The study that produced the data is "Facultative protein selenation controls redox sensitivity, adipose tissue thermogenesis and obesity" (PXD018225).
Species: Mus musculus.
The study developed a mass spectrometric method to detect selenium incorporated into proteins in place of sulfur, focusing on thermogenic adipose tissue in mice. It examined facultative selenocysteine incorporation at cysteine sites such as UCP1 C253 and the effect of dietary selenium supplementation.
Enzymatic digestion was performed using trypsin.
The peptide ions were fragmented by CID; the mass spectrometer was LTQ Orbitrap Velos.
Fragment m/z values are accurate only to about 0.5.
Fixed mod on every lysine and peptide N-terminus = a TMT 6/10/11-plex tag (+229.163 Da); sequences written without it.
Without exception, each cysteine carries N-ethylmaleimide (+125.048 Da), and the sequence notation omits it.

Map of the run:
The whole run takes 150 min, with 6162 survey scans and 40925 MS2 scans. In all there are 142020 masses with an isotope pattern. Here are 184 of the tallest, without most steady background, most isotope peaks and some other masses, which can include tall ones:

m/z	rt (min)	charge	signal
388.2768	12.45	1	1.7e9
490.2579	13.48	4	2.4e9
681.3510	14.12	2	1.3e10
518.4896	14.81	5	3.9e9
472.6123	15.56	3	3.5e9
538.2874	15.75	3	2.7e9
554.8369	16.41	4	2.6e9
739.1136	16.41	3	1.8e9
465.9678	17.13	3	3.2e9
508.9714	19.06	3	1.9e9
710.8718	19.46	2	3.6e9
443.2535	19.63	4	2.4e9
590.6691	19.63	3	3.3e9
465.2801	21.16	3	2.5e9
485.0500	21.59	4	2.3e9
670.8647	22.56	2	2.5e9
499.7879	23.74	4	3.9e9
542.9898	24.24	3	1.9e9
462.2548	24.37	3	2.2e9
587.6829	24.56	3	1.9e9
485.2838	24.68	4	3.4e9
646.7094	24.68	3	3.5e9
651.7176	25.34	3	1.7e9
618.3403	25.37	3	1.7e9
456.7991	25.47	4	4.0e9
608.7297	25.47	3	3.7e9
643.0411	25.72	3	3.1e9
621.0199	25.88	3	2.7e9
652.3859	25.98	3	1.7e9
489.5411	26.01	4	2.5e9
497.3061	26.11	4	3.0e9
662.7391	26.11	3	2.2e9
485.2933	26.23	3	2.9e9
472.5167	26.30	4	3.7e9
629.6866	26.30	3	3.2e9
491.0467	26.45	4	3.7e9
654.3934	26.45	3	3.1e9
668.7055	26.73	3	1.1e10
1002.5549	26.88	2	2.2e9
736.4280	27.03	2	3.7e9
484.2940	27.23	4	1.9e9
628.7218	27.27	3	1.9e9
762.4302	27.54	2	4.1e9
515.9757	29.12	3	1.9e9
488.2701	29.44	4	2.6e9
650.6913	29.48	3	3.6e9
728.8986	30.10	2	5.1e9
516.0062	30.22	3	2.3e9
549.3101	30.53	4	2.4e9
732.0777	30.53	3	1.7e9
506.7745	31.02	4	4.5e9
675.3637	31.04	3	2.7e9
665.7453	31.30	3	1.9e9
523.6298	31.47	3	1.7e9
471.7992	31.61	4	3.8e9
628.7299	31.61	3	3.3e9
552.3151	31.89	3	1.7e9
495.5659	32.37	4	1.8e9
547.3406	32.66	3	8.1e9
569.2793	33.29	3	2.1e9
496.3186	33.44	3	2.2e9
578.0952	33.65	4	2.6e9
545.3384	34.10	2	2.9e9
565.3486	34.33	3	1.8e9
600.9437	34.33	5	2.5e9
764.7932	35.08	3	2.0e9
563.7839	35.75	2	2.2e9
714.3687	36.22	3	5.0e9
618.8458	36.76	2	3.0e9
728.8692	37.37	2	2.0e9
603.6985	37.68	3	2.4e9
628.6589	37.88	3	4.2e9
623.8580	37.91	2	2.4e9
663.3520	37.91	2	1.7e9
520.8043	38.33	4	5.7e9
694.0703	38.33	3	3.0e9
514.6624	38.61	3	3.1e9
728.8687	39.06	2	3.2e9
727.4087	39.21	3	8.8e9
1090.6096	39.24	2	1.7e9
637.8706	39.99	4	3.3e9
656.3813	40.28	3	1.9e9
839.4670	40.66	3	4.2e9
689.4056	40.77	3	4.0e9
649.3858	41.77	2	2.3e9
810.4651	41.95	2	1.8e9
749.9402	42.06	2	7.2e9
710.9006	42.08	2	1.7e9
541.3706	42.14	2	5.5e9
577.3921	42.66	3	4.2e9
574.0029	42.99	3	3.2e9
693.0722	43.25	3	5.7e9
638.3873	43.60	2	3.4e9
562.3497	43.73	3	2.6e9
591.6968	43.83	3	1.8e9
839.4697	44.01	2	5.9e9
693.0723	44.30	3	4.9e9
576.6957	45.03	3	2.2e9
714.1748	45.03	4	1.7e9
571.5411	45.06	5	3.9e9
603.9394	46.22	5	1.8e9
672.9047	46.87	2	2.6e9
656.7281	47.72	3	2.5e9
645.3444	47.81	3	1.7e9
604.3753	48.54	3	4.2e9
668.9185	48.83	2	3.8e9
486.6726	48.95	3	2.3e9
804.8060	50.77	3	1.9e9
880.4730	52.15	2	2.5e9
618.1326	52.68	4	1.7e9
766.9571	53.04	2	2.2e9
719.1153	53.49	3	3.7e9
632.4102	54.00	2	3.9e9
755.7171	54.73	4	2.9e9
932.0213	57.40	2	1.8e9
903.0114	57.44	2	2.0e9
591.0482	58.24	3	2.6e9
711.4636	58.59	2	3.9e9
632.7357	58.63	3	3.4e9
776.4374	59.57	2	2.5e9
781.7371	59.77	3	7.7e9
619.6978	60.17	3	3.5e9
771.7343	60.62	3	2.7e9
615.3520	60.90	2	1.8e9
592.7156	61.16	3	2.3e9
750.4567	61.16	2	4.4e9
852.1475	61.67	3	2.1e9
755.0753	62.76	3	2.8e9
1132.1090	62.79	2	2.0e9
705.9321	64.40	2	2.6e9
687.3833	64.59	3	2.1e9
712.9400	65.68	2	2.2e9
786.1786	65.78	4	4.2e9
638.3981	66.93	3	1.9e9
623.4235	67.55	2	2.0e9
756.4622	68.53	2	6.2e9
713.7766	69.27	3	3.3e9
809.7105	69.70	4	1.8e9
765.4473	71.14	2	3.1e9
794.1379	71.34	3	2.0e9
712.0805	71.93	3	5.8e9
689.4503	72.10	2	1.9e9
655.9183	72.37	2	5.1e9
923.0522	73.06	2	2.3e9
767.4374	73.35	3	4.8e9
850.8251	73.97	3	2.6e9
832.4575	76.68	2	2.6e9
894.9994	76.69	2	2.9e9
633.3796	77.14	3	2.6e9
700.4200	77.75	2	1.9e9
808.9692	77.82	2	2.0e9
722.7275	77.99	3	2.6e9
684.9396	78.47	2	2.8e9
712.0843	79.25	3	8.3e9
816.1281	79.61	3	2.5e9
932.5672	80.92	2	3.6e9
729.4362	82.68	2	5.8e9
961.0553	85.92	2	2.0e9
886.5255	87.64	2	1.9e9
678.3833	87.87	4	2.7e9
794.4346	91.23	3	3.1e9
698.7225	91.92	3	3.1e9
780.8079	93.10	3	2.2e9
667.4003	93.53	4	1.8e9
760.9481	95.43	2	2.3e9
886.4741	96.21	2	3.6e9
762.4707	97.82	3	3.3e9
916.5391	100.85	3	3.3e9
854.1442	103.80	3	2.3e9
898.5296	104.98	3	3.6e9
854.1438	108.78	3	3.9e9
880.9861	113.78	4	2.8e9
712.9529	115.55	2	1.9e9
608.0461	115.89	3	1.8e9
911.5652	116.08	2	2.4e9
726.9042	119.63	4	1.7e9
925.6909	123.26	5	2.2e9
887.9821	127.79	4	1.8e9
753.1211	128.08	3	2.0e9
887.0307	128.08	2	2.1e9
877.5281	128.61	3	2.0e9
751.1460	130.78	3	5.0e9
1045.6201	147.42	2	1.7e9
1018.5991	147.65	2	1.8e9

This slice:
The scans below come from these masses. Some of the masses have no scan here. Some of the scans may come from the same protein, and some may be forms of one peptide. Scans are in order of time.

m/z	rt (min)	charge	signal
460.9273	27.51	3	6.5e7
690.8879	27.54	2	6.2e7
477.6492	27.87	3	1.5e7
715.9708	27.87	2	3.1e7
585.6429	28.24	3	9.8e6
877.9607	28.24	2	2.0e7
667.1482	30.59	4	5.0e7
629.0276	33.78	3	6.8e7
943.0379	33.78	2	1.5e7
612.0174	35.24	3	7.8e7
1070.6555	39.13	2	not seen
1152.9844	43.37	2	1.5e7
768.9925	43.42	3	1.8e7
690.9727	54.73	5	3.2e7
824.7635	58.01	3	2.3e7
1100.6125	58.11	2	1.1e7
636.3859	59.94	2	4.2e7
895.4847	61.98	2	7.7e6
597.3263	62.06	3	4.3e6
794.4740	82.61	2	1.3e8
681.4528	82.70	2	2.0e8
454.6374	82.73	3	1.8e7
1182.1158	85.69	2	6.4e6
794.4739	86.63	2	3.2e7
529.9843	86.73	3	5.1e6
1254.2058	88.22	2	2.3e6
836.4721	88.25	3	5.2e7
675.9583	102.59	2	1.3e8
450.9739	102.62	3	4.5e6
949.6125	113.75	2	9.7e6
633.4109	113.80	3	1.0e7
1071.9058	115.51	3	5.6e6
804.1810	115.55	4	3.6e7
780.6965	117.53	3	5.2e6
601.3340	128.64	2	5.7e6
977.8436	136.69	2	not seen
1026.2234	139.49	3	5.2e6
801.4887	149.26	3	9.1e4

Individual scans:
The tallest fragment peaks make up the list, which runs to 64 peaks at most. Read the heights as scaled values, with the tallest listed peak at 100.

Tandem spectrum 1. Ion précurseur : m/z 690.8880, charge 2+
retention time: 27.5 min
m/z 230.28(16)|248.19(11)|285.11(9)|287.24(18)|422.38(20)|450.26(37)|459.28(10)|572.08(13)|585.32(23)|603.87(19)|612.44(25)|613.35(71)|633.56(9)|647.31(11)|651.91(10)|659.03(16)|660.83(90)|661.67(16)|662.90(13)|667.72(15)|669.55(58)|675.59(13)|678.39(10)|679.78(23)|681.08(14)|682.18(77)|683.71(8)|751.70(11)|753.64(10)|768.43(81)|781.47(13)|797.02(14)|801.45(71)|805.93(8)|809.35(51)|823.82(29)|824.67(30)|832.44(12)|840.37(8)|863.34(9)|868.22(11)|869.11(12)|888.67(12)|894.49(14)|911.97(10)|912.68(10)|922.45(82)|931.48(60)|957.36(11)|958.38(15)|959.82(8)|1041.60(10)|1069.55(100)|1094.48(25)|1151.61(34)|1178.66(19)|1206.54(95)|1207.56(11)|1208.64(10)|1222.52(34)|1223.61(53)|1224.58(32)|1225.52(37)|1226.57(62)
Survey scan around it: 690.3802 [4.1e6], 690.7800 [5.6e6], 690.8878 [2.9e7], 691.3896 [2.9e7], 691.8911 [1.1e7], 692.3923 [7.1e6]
Assigned peaks: 459.28 -> y3+ | 768.43 -> y6+ | 931.48 -> y7+ | 1094.48 -> y8+ | 287.24 -> b1+ | 450.26 -> b2+ | 613.35 -> b3+ | 809.35 -> b5+ | 922.45 -> b6+ | 1069.55 -> b7+ | 1206.54 -> b8+ | 585.32 -> a3+ | 894.49 -> a6+ | 1041.60 -> a7+ | 1178.66 -> a8+ | 682.18 -> precursor-H2O++ | 1207.56 -> b8+ isotope
Likeliest peptide: GYYPVIFHR (prob. 99%)
Protein: Protein ABHD15 (Abhd15, Q5F2F2)

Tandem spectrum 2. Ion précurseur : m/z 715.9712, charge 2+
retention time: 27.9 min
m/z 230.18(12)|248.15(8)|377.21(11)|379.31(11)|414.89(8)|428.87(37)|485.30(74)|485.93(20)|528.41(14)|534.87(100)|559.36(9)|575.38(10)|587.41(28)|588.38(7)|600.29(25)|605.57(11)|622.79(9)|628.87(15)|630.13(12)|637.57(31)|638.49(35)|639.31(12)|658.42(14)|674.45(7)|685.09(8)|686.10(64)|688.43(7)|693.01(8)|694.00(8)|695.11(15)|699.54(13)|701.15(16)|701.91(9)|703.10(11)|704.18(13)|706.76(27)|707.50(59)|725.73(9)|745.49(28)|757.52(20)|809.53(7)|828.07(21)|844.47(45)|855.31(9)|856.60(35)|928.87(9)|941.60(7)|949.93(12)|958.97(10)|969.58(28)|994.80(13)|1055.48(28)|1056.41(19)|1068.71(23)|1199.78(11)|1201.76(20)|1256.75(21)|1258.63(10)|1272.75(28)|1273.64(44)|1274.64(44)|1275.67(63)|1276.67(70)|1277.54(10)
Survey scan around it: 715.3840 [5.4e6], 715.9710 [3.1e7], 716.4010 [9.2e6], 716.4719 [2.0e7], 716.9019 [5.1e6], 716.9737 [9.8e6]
Assigned peaks: 575.38 -> y5+ | 674.45 -> y6+ | 745.49 -> y7+ | 844.47 -> y8+ | 587.41 -> b1+ | 757.52 -> b3+ | 856.60 -> b4+ | 428.87 -> b4++ | 969.58 -> b5+ | 485.30 -> b5++ | 1068.71 -> b6+ | 534.87 -> b6++ | 1199.78 -> b7+ | 1256.75 -> b8+ | 628.87 -> b8++ | 559.36 -> a1+ | 658.42 -> a2+ | 941.60 -> a5+ | 588.38 -> b1+ isotope
Likeliest peptide: KVAVLVMGR (prob. 99%)
Protein: GDH/6PGL endoplasmic bifunctional protein (H6pd, Q8CFX1)

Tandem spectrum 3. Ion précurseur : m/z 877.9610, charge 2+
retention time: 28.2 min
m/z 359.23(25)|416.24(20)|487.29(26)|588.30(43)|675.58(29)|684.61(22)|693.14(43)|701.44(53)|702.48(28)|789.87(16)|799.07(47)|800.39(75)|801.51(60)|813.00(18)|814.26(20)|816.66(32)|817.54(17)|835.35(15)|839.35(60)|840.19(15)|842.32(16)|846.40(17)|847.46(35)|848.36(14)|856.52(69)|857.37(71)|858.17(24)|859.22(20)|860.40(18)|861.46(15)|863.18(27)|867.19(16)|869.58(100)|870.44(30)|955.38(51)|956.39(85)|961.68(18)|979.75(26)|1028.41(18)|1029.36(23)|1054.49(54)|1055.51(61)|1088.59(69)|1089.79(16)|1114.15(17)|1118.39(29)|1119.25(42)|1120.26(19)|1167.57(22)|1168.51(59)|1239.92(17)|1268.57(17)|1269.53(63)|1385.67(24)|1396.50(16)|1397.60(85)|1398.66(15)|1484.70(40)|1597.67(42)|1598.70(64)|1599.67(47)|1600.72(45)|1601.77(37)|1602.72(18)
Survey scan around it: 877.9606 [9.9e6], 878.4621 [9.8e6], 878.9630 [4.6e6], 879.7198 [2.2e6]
Assigned peaks: 955.38 -> y8+ | 1054.49 -> y9+ | 1167.57 -> y10+ | 1268.57 -> y11+ | 359.23 -> b1+ | 416.24 -> b2+ | 487.29 -> b3+ | 588.30 -> b4+ | 701.44 -> b5+ | 800.39 -> b6+ | 1028.41 -> b7+ | 702.48 -> b5+ isotope
Likeliest peptide: EGATLVCGGNQVPR (prob. 99%)
Protein: Cytosolic 10-formyltetrahydrofolate dehydrogenase (Aldh1l1, Q8R0Y6)

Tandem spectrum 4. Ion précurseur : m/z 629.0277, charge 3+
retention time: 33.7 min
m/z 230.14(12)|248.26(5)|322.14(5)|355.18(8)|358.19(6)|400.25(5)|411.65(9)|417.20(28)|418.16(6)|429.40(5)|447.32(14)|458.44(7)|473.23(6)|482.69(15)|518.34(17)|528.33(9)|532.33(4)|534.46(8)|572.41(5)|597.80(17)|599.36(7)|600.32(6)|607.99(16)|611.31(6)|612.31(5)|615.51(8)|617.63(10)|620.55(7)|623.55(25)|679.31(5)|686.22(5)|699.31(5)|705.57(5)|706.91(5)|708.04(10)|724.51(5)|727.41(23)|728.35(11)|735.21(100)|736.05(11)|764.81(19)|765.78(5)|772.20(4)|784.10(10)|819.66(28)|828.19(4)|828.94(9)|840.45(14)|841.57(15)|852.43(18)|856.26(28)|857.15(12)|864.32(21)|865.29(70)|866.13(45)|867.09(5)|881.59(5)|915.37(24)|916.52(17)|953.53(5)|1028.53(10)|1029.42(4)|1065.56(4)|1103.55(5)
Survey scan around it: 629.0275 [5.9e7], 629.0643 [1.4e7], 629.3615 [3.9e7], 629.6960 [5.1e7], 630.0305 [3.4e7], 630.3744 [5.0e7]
Assigned peaks: 417.20 -> y3+ | 532.33 -> y4+ | 679.31 -> y11++ | 764.81 -> y13++ | 358.19 -> b1+ | 429.40 -> b2+ | 528.33 -> b3+ | 727.41 -> b5+ | 840.45 -> b6+ | 953.53 -> b7+ | 735.21 -> b11++ | 856.26 -> b13++ | 400.25 -> y3-NH3+ | 1028.53 -> y8-NH3+ | 728.35 -> b5+ isotope | 1029.42 -> y8-NH3+ isotope
Likeliest peptide: QAVAQILPFRDQNR (prob. 99%)
Protein: GDH/6PGL endoplasmic bifunctional protein (H6pd, Q8CFX1)

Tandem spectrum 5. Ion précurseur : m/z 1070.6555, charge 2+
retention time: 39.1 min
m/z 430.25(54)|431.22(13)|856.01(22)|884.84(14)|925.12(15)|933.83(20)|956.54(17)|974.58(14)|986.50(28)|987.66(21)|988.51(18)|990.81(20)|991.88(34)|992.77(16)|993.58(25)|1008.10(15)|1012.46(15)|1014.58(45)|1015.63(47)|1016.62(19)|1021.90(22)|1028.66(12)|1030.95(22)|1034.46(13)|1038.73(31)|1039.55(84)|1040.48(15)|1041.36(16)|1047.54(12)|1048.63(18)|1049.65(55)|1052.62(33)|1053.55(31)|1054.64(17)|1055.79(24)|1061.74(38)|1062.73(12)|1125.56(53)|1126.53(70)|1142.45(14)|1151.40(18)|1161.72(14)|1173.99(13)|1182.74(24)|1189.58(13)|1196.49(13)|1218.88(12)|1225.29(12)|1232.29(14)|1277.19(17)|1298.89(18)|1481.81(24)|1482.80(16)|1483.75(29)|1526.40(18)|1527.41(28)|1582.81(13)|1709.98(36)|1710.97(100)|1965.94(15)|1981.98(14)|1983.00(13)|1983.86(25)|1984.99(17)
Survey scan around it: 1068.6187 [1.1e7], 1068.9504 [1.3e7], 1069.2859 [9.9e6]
Assigned peaks: 1028.66 -> y10+ | 1125.56 -> y11+ | 1482.80 -> y12+ | 1709.98 -> y14+ | 1014.58 -> b5+ | 430.25 -> y4+ or b2+
Likeliest peptide: SLQVKPSPVLSDGVVR isolated at M+1 (prob. 55%); anything else (prob. 45%)
Protein: G-rich sequence factor 1 (Grsf1, Q8C5Q4), if the peptide is right

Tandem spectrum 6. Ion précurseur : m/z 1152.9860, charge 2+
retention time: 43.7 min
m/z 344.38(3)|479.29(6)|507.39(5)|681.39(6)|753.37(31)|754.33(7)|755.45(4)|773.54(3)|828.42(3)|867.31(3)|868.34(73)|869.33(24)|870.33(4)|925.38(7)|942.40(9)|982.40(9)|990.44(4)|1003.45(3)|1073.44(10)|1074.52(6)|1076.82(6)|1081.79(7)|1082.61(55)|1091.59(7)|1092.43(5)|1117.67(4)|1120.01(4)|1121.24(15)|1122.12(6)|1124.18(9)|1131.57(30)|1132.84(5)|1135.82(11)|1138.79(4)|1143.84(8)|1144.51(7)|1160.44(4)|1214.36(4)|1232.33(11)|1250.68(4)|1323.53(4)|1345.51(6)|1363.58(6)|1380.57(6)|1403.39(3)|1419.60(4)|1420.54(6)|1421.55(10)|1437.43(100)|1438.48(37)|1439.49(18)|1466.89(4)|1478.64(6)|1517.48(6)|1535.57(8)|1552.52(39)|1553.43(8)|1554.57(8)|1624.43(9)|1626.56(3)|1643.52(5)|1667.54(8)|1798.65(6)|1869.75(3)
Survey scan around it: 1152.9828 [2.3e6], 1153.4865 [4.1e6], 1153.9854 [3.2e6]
Assigned peaks: 681.39 -> y6+ | 828.42 -> y7+ | 942.40 -> y8+ | 1073.44 -> y9+ | 1160.44 -> y10+ | 1323.53 -> y11+ | 1380.57 -> y12+ | 1437.43 -> y13+ | 1552.52 -> y14+ | 1667.54 -> y15+ | 1798.65 -> y16+ | 344.38 -> b2+ | 507.39 -> b3+ | 753.37 -> b5+ | 868.34 -> b6+ | 982.40 -> b8+ | 1232.33 -> b10+ | 1624.43 -> b13+ | 1869.75 -> b15+ | 1419.60 -> y13-H2O+ | 1420.54 -> y13-NH3+ | 1535.57 -> y14-NH3+ | 1214.36 -> b10-H2O+ | 1345.51 -> b11-H2O+ | 479.29 -> a3+ | 1143.84 -> precursor-H2O++ | 754.33 -> b5+ isotope | 869.33 -> b6+ isotope | 1074.52 -> y9+ isotope | 1438.48 -> y13+ isotope | 1553.43 -> y14+ isotope
Likeliest peptide: GGYMDDGGYSMNFNMSSSR (prob. 99%)
Protein: RNA binding motif protein, X-linked-like-1 (Rbmxl1, Q91VM5)

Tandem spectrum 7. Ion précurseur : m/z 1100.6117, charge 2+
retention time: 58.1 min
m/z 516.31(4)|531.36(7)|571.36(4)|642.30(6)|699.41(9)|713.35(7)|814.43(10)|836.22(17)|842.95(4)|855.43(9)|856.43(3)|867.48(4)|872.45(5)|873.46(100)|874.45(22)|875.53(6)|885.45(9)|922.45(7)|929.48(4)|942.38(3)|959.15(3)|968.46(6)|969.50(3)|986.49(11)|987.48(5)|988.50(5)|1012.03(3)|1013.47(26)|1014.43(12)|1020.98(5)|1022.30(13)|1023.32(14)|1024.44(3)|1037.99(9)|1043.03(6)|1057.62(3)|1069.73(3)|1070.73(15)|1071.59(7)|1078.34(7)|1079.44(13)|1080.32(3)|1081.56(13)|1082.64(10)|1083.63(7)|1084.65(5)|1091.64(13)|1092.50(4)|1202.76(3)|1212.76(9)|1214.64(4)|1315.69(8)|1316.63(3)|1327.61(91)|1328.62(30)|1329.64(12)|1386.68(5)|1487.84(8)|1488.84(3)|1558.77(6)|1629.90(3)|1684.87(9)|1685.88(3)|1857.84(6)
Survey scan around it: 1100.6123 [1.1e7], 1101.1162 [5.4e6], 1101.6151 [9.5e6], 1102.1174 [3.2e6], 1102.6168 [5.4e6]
Assigned peaks: 516.31 -> y4+ | 873.46 -> y5+ | 988.50 -> y6+ | 1214.64 -> y8+ | 1315.69 -> y9+ | 1386.68 -> y10+ | 1487.84 -> y11+ | 1558.77 -> y12+ | 1629.90 -> y13+ | 1857.84 -> y14+ | 929.48 -> y14++ | 571.36 -> b2+ | 642.30 -> b3+ | 713.35 -> b4+ | 814.43 -> b5+ | 885.45 -> b6+ | 986.49 -> b7+ | 1212.76 -> b9+ | 1327.61 -> b10+ | 1684.87 -> b11+ | 842.95 -> b11++ | 1013.47 -> b14++ | 855.43 -> y5-H2O+ | 867.48 -> b6-H2O+ | 968.46 -> b7-H2O+ | 1081.56 -> b8-H2O+ | 1091.64 -> precursor-H2O++ | 874.45 -> y5+ isotope | 987.48 -> b7+ isotope | 1082.64 -> b8-H2O+ isotope | 1316.63 -> y9+ isotope | 1328.62 -> b10+ isotope | 1488.84 -> y11+ isotope | 1685.88 -> b11+ isotope
Likeliest peptide: LCAATATILDKPEDR (prob. 99%)
Protein: D-dopachrome decarboxylase (Ddt, O35215)

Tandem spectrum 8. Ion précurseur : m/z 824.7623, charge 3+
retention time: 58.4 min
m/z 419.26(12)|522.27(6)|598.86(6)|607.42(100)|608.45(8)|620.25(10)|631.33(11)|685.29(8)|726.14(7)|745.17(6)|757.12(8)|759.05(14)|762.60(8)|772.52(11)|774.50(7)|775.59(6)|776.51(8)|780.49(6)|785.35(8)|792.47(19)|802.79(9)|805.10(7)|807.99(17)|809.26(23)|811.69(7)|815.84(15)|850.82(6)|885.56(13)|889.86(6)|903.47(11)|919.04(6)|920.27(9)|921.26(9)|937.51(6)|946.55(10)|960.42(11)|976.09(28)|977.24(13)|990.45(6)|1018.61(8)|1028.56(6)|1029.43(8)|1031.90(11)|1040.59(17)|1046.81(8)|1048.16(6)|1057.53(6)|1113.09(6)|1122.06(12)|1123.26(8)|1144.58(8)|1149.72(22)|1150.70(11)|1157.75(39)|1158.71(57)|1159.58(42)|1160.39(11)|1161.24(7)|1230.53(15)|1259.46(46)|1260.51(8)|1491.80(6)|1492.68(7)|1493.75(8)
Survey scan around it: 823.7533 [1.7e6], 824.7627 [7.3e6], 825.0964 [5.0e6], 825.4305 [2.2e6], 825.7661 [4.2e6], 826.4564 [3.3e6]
Assigned peaks: 809.26 -> y4+ | 937.51 -> y5+ | 607.42 -> y7++ | 757.12 -> y10++ | 785.35 -> y11++ | 850.82 -> y12++ | 976.09 -> y14++ | 1040.59 -> y15++ | 522.27 -> b2+ | 685.29 -> b3+ | 772.52 -> b4+ | 903.47 -> b5+ | 960.42 -> b6+ | 1144.58 -> b8+ | 1259.46 -> b9+ | 1149.72 -> b15++ | 792.47 -> y4-NH3+ | 776.51 -> y11-H2O++ | 885.56 -> y13-H2O++ or b5-H2O+ | 1260.51 -> b9+ isotope
Likeliest peptide: YEYSMGLADYLQYNKR (prob. 99%)
Protein: Platelet-activating factor acetylhydrolase 2, cytoplasmic (Pafah2, Q8VDG7)

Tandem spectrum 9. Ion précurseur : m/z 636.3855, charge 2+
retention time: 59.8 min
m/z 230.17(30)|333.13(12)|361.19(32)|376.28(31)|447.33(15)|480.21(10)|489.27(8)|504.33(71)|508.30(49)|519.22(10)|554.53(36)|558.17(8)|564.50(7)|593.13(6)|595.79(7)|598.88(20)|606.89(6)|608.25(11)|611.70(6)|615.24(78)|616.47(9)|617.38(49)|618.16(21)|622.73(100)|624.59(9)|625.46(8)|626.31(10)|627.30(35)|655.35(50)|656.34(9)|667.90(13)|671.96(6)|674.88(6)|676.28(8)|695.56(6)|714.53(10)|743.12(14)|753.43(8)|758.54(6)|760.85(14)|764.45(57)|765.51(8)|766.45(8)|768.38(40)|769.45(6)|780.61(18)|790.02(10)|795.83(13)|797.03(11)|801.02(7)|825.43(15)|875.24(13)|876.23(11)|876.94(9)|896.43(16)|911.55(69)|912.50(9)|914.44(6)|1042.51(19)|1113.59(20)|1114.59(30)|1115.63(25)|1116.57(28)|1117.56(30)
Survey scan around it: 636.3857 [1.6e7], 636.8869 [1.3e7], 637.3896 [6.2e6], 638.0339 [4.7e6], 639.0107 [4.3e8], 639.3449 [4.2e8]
Assigned peaks: 376.28 -> y1+ | 447.33 -> y2+ | 504.33 -> y3+ | 617.38 -> y4+ | 764.45 -> y5+ | 911.55 -> y6+ | 361.19 -> b1+ | 508.30 -> b2+ | 655.35 -> b3+ | 768.38 -> b4+ | 825.43 -> b5+ | 896.43 -> b6+ | 333.13 -> a1+ | 480.21 -> a2+ | 656.34 -> b3+ isotope | 765.51 -> y5+ isotope | 769.45 -> b4+ isotope | 912.50 -> y6+ isotope
Likeliest peptide: MFFLGAK (prob. 99%)
Protein: Phosphatidylinositol N-acetylglucosaminyltransferase subunit P (Pigp, Q9JHG1)

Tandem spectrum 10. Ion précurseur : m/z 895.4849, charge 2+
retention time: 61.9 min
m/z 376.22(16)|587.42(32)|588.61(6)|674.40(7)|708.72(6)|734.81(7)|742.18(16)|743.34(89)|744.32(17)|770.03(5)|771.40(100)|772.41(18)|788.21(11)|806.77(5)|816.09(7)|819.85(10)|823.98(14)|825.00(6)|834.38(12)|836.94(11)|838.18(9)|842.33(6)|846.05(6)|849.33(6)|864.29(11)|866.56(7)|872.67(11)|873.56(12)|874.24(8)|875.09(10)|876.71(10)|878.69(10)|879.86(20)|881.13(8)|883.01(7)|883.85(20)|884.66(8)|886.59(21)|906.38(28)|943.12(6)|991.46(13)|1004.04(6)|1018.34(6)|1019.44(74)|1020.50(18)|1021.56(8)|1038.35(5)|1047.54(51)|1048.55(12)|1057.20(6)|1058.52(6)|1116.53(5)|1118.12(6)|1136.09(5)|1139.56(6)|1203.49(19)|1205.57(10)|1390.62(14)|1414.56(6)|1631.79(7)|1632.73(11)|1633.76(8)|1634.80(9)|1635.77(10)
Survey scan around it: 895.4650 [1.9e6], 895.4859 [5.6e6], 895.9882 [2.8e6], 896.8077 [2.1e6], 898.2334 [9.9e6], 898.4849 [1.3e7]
Assigned peaks: 376.22 -> y1+ | 587.42 -> y3+ | 674.40 -> y4+ | 771.40 -> y5+ | 1047.54 -> y7+ | 1390.62 -> y9+ | 743.34 -> b4+ | 906.38 -> b5+ | 1019.44 -> b6+ | 1116.53 -> b7+ | 1203.49 -> b8+ | 1414.56 -> b10+ | 866.56 -> y6-H2O+ | 991.46 -> a6+ | 886.59 -> precursor-H2O++ | 588.61 -> y3+ isotope | 744.32 -> b4+ isotope | 772.41 -> y5+ isotope | 1020.50 -> b6+ isotope | 1048.55 -> y7+ isotope
Likeliest peptide: GICDYLPSPNK (prob. 99%)
Protein: Ankyrin repeat and LEM domain-containing protein 2 (Ankle2, Q6P1H6)

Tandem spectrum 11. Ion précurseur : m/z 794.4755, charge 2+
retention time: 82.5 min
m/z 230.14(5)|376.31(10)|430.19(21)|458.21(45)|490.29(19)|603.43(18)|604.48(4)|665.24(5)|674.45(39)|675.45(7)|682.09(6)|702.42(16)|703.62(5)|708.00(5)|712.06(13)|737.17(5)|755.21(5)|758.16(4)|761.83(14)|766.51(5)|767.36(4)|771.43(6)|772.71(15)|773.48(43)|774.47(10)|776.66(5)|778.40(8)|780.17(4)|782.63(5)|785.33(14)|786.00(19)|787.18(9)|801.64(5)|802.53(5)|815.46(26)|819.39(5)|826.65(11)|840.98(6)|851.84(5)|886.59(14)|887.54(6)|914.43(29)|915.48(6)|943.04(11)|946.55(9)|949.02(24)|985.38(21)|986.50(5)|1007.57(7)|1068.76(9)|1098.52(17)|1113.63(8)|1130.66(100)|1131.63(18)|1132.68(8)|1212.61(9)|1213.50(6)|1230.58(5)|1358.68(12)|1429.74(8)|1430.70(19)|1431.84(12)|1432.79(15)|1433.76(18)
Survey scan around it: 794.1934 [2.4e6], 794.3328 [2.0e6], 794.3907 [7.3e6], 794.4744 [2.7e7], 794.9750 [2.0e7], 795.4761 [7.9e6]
Assigned peaks: 376.31 -> y1+ | 490.29 -> y2+ | 603.43 -> y3+ | 674.45 -> y4+ | 773.48 -> y5+ | 886.59 -> y6+ | 1130.66 -> y8+ | 458.21 -> b1+ | 702.42 -> b3+ | 815.46 -> b4+ | 914.43 -> b5+ | 985.38 -> b6+ | 1098.52 -> b7+ | 1212.61 -> b8+ | 1113.63 -> y8-NH3+ | 430.19 -> a1+ | 785.33 -> precursor-H2O++ | 604.48 -> y3+ isotope | 675.45 -> y4+ isotope | 774.47 -> y5+ isotope | 887.54 -> y6+ isotope | 915.48 -> b5+ isotope | 986.50 -> b6+ isotope | 1131.63 -> y8+ isotope | 1213.50 -> b8+ isotope
Likeliest peptide: CPFIVALNK (prob. 99%)
Protein: Eukaryotic translation initiation factor 5B (Eif5b, Q05D44)

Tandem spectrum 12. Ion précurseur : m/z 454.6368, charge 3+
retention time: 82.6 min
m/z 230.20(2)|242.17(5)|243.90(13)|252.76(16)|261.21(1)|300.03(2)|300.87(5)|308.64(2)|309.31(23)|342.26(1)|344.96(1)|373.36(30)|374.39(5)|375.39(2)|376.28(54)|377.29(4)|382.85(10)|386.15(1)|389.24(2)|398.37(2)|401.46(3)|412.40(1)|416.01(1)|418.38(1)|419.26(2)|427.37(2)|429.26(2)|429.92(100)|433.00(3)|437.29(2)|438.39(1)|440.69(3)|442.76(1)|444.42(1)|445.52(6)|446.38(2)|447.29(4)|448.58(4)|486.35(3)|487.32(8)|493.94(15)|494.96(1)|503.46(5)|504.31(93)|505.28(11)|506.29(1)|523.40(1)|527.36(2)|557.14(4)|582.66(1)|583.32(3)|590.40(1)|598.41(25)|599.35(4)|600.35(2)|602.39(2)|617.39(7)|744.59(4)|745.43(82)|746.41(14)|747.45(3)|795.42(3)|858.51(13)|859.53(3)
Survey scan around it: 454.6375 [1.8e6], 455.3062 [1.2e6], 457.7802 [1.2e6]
Assigned peaks: 376.28 -> y1+ | 504.31 -> y2+ | 252.76 -> y2++ | 617.39 -> y3+ | 309.31 -> y3++ | 382.85 -> y4++ | 527.36 -> b3+ | 598.41 -> b4+ | 745.43 -> b5+ | 373.36 -> b5++ | 858.51 -> b6+ | 429.92 -> b6++ | 493.94 -> b7++ | 487.32 -> y2-NH3+ | 377.29 -> y1+ isotope | 505.28 -> y2+ isotope | 746.41 -> b5+ isotope | 859.53 -> b6+ isotope
Likeliest peptide: AILAFLQK (prob. 99%)
Protein: Platelet-activating factor acetylhydrolase 2, cytoplasmic (Pafah2, Q8VDG7)

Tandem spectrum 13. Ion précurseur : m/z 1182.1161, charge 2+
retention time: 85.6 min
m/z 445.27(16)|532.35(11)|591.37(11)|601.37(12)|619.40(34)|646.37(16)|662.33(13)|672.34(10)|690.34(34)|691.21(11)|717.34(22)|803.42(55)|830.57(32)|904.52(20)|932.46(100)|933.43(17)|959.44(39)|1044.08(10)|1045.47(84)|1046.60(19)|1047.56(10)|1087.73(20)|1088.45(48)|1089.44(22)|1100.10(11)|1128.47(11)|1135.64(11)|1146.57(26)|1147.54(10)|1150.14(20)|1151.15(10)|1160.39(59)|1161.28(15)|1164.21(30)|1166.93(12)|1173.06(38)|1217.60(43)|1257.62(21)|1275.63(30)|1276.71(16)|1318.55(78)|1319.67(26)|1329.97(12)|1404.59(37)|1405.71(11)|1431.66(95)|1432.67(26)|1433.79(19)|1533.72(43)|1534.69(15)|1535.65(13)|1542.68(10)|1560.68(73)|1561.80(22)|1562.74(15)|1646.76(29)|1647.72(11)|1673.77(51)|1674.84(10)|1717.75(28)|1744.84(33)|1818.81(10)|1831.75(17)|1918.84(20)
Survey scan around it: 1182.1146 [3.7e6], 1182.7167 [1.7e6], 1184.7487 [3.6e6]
Assigned peaks: 646.37 -> y6+ | 717.34 -> y7+ | 830.57 -> y8+ | 959.44 -> y9+ | 1088.45 -> y10+ | 1217.60 -> y11+ | 1318.55 -> y12+ | 1431.66 -> y13+ | 1560.68 -> y14+ | 1673.77 -> y15+ | 1744.84 -> y16+ | 1831.75 -> y17+ | 1918.84 -> y18+ | 445.27 -> b3+ | 532.35 -> b4+ | 619.40 -> b5+ | 690.34 -> b6+ | 803.42 -> b7+ | 932.46 -> b8+ | 1045.47 -> b9+ | 1146.57 -> b10+ | 1275.63 -> b11+ | 1404.59 -> b12+ | 1533.72 -> b13+ | 1646.76 -> b14+ | 1717.75 -> b15+ | 1818.81 -> b16+ | 1542.68 -> y14-H2O+ | 601.37 -> b5-H2O+ | 672.34 -> b6-H2O+ | 1128.47 -> b10-H2O+ | 1257.62 -> b11-H2O+ | 591.37 -> a5+ | 662.33 -> a6+ | 904.52 -> a8+ | 1173.06 -> precursor-H2O++ | 691.21 -> b6+ isotope | 933.43 -> b8+ isotope | 1046.60 -> b9+ isotope | 1089.44 -> y10+ isotope | 1147.54 -> b10+ isotope | 1276.71 -> b11+ isotope | 1319.67 -> y12+ isotope | 1405.71 -> b12+ isotope | 1432.67 -> y13+ isotope | 1534.69 -> b13+ isotope | 1561.80 -> y14+ isotope | 1647.72 -> b14+ isotope | 1674.84 -> y15+ isotope
Likeliest peptide: GSASSALELTEEELATAEAVR (prob. 99%)
Protein: Cytosolic 10-formyltetrahydrofolate dehydrogenase (Aldh1l1, Q8R0Y6)

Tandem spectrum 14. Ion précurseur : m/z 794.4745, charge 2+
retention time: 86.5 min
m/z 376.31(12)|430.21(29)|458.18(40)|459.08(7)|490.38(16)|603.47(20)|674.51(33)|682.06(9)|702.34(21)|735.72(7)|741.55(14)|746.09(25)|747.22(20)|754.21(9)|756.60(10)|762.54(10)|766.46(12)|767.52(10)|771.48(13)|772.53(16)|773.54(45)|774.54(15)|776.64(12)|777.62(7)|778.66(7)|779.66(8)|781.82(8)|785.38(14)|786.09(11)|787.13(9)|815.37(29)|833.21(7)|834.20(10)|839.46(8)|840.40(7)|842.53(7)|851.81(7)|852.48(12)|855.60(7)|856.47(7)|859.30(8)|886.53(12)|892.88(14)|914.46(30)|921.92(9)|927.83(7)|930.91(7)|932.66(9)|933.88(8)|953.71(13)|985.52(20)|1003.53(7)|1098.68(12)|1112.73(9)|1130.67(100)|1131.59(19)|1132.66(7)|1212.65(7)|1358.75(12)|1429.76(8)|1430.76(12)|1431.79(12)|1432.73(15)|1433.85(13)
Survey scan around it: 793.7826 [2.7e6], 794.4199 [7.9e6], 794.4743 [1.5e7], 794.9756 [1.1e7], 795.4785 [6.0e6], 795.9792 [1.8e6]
Same precursor as scan 11, but 4 min later. Shared peaks include scan 11's b8+, y1+, y2+, y3+, y4+, y5+, y6+ and y8+.
Assigned peaks: 376.31 -> y1+ | 490.38 -> y2+ | 603.47 -> y3+ | 674.51 -> y4+ | 773.54 -> y5+ | 886.53 -> y6+ | 1130.67 -> y8+ | 458.18 -> b1+ | 702.34 -> b3+ | 815.37 -> b4+ | 914.46 -> b5+ | 985.52 -> b6+ | 1098.68 -> b7+ | 1212.65 -> b8+ | 1112.73 -> y8-H2O+ | 430.21 -> a1+ | 785.38 -> precursor-H2O++ | 459.08 -> b1+ isotope | 774.54 -> y5+ isotope | 1131.59 -> y8+ isotope
Likeliest peptide: CPFIVALNK (prob. 99%)
Protein: Eukaryotic translation initiation factor 5B (Eif5b, Q05D44)

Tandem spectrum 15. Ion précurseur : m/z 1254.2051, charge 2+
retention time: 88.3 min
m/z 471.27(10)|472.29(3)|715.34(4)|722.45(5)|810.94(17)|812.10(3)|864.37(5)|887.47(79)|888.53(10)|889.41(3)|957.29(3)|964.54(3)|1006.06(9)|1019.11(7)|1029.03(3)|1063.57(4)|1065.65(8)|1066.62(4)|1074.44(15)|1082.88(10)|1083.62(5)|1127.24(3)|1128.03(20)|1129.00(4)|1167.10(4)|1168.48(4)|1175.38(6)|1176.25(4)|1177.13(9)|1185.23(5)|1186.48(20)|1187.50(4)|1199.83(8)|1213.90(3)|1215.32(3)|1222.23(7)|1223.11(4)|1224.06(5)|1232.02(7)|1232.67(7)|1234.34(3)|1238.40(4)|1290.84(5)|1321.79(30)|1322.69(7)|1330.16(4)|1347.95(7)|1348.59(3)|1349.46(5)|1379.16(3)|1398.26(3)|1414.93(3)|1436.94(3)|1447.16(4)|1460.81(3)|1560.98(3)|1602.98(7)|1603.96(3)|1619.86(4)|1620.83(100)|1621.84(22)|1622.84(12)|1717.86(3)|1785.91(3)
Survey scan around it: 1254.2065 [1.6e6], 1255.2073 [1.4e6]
Assigned peaks: 722.45 -> y6+ | 1321.79 -> y9+ | 1436.94 -> y10+ | 1620.83 -> y12+ | 810.94 -> y12++ | 1019.11 -> y16++ | 1082.88 -> y17++ | 471.27 -> b2+ | 715.34 -> b4+ | 887.47 -> b6+ | 1186.48 -> b9+ | 1785.91 -> b12+ | 1717.86 -> y13-H2O+ | 1168.48 -> b9-H2O+ | 472.29 -> b2+ isotope | 888.53 -> b6+ isotope | 1187.50 -> b9+ isotope | 1322.69 -> y9+ isotope | 1621.84 -> y12+ isotope
Likeliest peptide: LQPFGDPSDLKEAVTYIR (prob. 99%)
Protein: Protein ABHD15 (Abhd15, Q5F2F2)

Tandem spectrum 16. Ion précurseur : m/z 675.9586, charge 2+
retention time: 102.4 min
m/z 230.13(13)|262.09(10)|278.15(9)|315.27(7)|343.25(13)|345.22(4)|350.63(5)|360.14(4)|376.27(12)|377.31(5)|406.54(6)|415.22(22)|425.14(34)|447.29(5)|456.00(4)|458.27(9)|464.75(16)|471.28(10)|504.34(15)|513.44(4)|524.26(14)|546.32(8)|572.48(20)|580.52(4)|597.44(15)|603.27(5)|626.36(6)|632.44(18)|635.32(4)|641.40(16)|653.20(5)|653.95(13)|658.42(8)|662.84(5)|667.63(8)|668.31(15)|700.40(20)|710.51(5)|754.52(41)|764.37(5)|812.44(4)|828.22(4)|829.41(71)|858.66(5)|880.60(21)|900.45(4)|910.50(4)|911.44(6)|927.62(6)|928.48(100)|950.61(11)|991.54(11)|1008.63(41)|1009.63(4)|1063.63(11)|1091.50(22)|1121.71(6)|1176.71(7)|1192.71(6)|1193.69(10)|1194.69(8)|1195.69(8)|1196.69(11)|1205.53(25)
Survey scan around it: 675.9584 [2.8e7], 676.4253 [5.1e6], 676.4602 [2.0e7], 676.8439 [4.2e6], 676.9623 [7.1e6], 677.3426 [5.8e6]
Assigned peaks: 597.44 -> y5+ | 710.51 -> y6+ | 880.60 -> y8+ | 1008.63 -> y9+ | 343.25 -> b1+ | 471.28 -> b2+ | 641.40 -> b4+ | 754.52 -> b5+ | 950.61 -> b7+ | 1063.63 -> b8+ | 1176.71 -> b9+ | 991.54 -> y9-NH3+ | 315.27 -> a1+ | 1009.63 -> y9+ isotope
Likeliest peptide: IQGLIPVLLR (prob. 99%)
Protein: Atypical kinase COQ8B, mitochondrial (Coq8b, Q566J8)

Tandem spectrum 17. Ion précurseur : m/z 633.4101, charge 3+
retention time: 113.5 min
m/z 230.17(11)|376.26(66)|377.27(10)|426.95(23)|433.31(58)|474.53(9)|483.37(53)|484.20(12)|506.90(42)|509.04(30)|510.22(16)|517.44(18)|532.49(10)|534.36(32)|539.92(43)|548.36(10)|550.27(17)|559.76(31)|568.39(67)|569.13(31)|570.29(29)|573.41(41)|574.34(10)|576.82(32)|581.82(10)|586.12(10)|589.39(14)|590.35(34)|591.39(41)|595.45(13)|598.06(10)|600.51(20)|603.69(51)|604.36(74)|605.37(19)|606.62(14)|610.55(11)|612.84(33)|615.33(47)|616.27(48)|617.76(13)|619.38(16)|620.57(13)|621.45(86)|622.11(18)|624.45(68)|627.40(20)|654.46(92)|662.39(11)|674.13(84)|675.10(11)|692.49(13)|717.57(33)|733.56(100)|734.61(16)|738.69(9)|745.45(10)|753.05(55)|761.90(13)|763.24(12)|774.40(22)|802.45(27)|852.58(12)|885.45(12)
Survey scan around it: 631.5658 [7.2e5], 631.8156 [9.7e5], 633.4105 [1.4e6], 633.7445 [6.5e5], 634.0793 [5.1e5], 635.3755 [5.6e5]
Assigned peaks: 376.26 -> y1+ | 433.31 -> y2+ | 534.36 -> y3+ | 591.39 -> y4+ | 692.49 -> y5+ | 573.41 -> y10++ | 852.58 -> b6+ | 483.37 -> b7++ | 539.92 -> b8++ | 568.39 -> b9++ | 604.36 -> b10++ | 733.56 -> b13++ | 761.90 -> b14++ | 745.45 -> y6-H2O+ | 474.53 -> b7-H2O++ | 674.13 -> b12-H2O++ | 753.05 -> b14-H2O++ | 654.46 -> b4+ or b11++ | 377.27 -> y1+ isotope
Likeliest peptide: TLPLVVILGATGTGK (prob. 99%)
Protein: tRNA dimethylallyltransferase (Trit1, Q80UN9)

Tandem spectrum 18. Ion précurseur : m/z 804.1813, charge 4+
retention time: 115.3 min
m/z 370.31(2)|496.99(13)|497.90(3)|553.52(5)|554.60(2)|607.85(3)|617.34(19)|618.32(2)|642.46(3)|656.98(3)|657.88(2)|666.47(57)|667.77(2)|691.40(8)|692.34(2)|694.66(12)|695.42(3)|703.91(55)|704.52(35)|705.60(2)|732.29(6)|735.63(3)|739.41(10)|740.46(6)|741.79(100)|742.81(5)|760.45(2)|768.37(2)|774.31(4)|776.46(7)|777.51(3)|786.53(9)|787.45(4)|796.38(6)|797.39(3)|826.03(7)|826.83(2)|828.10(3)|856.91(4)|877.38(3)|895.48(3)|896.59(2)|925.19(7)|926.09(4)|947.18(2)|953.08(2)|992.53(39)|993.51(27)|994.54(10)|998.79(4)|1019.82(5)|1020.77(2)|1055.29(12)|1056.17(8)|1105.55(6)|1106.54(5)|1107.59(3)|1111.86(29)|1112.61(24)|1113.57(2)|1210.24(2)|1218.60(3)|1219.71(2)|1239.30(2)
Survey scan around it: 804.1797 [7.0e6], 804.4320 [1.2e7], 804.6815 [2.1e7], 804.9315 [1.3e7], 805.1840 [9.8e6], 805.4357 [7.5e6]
Assigned peaks: 642.46 -> y6+ | 739.41 -> y7+ | 796.38 -> y8+ | 895.48 -> y9+ | 992.53 -> y10+ | 496.99 -> y10++ | 1105.55 -> y11+ | 786.53 -> y20+++ | 760.45 -> b5+ | 617.34 -> b13+++ | 666.47 -> b14+++ | 1055.29 -> b15++ | 703.91 -> b15+++ | 1111.86 -> b16++ | 741.79 -> b16+++ | 797.39 -> y8+ isotope | 896.59 -> y9+ isotope | 993.51 -> y10+ isotope | 1106.54 -> y11+ isotope
Likeliest peptide: SWLSGPHLQTFCHFILPVGPGPELAR (prob. 99%)
Protein: Protein ABHD15 (Abhd15, Q5F2F2)

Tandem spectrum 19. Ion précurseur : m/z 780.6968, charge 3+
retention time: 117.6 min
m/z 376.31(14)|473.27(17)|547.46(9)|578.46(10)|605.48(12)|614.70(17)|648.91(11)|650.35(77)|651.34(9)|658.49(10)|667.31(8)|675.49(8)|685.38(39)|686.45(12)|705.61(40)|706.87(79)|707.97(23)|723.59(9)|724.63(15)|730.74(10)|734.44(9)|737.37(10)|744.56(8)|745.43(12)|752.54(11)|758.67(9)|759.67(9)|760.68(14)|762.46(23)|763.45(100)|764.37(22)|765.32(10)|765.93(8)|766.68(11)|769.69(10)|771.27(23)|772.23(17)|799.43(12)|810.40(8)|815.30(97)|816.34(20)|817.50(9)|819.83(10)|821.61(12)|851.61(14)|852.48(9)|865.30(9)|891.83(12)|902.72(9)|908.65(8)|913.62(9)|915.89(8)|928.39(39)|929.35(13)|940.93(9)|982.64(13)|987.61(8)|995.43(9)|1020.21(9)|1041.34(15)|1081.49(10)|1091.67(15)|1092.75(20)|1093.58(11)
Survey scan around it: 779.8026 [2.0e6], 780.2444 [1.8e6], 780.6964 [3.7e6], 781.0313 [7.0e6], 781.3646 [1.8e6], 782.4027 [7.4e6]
Assigned peaks: 815.30 -> y5+ | 928.39 -> y6+ | 1041.34 -> y7+ | 723.59 -> y11++ | 982.64 -> y16++ | 1081.49 -> b8+ | 614.70 -> b9++ | 650.35 -> b10++ | 706.87 -> b11++ | 763.45 -> b12++ | 816.34 -> y5+ isotope | 929.35 -> y6+ isotope
Likeliest peptide: FGSQDMADFAILPSCCR (prob. 99%)
Protein: P2X purinoceptor 7 (P2rx7, Q9Z1M0)

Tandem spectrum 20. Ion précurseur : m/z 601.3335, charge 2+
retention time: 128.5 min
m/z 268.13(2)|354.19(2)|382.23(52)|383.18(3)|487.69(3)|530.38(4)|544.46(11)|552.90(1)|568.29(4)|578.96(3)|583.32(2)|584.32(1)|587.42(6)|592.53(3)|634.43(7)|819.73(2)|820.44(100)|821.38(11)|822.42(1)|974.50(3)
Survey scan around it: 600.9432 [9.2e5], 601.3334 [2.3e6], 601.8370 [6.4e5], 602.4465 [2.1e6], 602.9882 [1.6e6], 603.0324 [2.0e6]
Assigned peaks: 592.53 -> precursor-H2O++
Likeliest peptide: PSGFPQSPR (prob. 70%); anything else (prob. 30%)
Protein: Recombining binding protein suppressor of hairless (Rbpj, P31266), if the peptide is right

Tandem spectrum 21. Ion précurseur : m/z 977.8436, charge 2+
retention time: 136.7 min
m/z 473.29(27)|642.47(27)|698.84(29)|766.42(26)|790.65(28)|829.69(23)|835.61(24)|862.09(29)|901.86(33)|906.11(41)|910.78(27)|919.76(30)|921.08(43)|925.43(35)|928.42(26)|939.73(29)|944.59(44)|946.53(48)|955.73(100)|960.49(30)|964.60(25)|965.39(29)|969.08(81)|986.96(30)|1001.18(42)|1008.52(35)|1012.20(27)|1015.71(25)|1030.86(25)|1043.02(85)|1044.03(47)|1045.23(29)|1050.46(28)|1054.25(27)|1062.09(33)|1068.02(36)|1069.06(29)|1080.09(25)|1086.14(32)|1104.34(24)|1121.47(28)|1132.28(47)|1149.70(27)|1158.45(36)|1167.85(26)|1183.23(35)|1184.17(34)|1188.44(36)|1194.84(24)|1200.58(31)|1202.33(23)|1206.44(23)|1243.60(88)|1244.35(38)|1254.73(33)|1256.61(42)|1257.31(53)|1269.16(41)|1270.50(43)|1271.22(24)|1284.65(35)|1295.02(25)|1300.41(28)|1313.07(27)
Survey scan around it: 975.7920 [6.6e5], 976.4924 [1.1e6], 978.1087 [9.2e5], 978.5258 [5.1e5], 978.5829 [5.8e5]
Assigned peaks: nothing assigned
Likeliest peptide: no confident match

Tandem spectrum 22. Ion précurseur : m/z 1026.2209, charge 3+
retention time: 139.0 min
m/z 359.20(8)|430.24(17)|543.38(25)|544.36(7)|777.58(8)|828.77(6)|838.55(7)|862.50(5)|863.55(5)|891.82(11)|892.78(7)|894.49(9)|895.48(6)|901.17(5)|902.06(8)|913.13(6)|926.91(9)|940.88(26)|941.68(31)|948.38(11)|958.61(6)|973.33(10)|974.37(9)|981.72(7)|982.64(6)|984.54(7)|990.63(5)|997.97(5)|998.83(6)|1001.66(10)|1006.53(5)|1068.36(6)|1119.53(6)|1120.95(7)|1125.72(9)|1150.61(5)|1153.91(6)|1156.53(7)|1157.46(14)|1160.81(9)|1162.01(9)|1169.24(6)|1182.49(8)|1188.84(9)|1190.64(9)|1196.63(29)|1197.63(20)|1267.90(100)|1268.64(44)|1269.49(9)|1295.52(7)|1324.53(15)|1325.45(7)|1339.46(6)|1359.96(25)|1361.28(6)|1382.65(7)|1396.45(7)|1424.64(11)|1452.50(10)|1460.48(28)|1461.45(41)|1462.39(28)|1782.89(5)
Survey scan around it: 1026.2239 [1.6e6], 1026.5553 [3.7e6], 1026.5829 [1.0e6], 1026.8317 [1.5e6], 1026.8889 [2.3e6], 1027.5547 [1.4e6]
Assigned peaks: 941.68 -> y7+ | 1196.63 -> y10+ | 777.58 -> y11++ | 891.82 -> y12++ | 948.38 -> y13++ | 1162.01 -> y16++ | 1190.64 -> y17++ | 1267.90 -> y19++ | 1324.53 -> y20++ | 1359.96 -> y21++ | 359.20 -> b1+ | 430.24 -> b2+ | 543.38 -> b3+ | 1182.49 -> b9+ | 1295.52 -> b10+ | 940.88 -> b12++ | 1160.81 -> b17++ | 544.36 -> b3+ isotope | 1197.63 -> y10+ isotope
Likeliest peptide: EALPGGCSLICKPSALAQCLLR (prob. 99%)
Protein: Protein ABHD15 (Abhd15, Q5F2F2)

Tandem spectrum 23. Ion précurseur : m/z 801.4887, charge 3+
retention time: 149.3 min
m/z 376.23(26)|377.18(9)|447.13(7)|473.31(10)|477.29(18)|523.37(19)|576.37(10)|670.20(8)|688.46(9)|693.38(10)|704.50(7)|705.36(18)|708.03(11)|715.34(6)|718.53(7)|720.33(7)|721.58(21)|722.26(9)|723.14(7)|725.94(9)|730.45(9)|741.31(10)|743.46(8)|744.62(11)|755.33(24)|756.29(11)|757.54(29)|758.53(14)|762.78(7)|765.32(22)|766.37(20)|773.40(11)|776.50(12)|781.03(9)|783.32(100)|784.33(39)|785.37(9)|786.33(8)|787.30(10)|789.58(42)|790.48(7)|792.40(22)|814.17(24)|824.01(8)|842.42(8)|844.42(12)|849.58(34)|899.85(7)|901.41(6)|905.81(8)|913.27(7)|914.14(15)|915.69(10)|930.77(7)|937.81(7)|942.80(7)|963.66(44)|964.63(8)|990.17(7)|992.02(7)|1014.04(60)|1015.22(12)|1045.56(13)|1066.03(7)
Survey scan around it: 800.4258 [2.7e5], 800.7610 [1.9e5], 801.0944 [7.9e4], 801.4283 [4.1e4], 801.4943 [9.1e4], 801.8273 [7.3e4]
Assigned peaks: 376.23 -> y1+ | 477.29 -> y2+ | 576.37 -> y3+ | 776.50 -> y5+ | 1045.56 -> b9+ | 693.38 -> b13++ | 757.54 -> b15++ | 814.17 -> b16++ | 914.14 -> b18++ | 963.66 -> b19++ | 1014.04 -> b20++ | 473.31 -> a3+ | 705.36 -> y4+ or b5+ | 849.58 -> y16++ or b17++ | 377.18 -> y1+ isotope
Likeliest peptide: LASFGGLAVGLGLGALAEVTK (prob. 90%)
Protein: Atypical kinase COQ8B, mitochondrial (Coq8b, Q566J8)

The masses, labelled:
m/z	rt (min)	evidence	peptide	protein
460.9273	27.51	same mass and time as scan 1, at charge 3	GYYPVIFHR	Abhd15
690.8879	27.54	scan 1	GYYPVIFHR	Abhd15
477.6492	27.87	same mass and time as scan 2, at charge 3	KVAVLVMGR	H6pd
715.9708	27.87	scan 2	KVAVLVMGR	H6pd
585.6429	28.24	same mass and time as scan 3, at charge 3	EGATLVCGGNQVPR	Aldh1l1
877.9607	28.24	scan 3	EGATLVCGGNQVPR	Aldh1l1
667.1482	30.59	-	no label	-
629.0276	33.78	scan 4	QAVAQILPFRDQNR	H6pd
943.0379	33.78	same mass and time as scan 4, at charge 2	QAVAQILPFRDQNR	H6pd
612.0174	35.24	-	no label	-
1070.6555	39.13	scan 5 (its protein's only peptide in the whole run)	SLQVKPSPVLSDGVVR isolated at M+1 (uncertain)	Grsf1, if the peptide is right (rests on one peptide)
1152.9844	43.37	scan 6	GGYMDDGGYSMNFNMSSSR	Rbmxl1
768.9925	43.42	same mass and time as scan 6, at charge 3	GGYMDDGGYSMNFNMSSSR	Rbmxl1
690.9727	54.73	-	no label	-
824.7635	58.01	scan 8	YEYSMGLADYLQYNKR	Pafah2
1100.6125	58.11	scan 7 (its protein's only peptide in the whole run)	LCAATATILDKPEDR	Ddt (rests on one peptide)
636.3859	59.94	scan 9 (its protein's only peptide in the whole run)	MFFLGAK	Pigp (rests on one peptide)
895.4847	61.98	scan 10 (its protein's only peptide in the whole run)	GICDYLPSPNK	Ankle2 (rests on one peptide)
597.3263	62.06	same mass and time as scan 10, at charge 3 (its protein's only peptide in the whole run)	GICDYLPSPNK	Ankle2 (rests on one peptide)
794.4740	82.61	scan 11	CPFIVALNK	Eif5b
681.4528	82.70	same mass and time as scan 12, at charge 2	AILAFLQK	Pafah2
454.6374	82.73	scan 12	AILAFLQK	Pafah2
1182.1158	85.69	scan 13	GSASSALELTEEELATAEAVR	Aldh1l1
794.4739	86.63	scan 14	CPFIVALNK	Eif5b
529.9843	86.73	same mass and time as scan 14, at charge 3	CPFIVALNK	Eif5b
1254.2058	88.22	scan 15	LQPFGDPSDLKEAVTYIR	Abhd15
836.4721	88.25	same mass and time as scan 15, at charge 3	LQPFGDPSDLKEAVTYIR	Abhd15
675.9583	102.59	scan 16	IQGLIPVLLR	Coq8b
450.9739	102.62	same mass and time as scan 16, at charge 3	IQGLIPVLLR	Coq8b
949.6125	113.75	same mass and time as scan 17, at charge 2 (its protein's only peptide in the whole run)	TLPLVVILGATGTGK	Trit1 (rests on one peptide)
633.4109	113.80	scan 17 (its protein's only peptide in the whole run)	TLPLVVILGATGTGK	Trit1 (rests on one peptide)
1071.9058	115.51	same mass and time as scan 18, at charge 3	SWLSGPHLQTFCHFILPVGPGPELAR	Abhd15
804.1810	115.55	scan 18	SWLSGPHLQTFCHFILPVGPGPELAR	Abhd15
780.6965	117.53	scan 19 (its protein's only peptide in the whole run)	FGSQDMADFAILPSCCR	P2rx7 (rests on one peptide)
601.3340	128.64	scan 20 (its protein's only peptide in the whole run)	PSGFPQSPR (uncertain)	Rbpj, if the peptide is right (rests on one peptide)
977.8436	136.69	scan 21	no label	-
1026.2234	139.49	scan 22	EALPGGCSLICKPSALAQCLLR	Abhd15
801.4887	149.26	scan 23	LASFGGLAVGLGLGALAEVTK	Coq8b

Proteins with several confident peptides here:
- Scans 1, 15, 18 and 22: 4 peptides of Protein ABHD15 (Abhd15, Q5F2F2). These scans cover residues 55-76, 90-115, 176-184 and 197-214 of its 459 residues.
- Scans 2 and 4: 2 peptides of GDH/6PGL endoplasmic bifunctional protein (H6pd, Q8CFX1). These scans cover residues 206-219 and 739-747 of its 789 residues.
- Scans 3 and 13: 2 peptides of Cytosolic 10-formyltetrahydrofolate dehydrogenase (Aldh1l1, Q8R0Y6). These scans cover residues 308-328 and 768-781 of its 902 residues.
- Scans 8 and 12: 2 peptides of Platelet-activating factor acetylhydrolase 2, cytoplasmic (Pafah2, Q8VDG7). These scans cover residues 55-70 and 350-357 of its 390 residues.
- Scans 16 and 23: 2 peptides of Atypical kinase COQ8B, mitochondrial (Coq8b, Q566J8). These scans cover residues 93-113 and 467-476 of its 533 residues.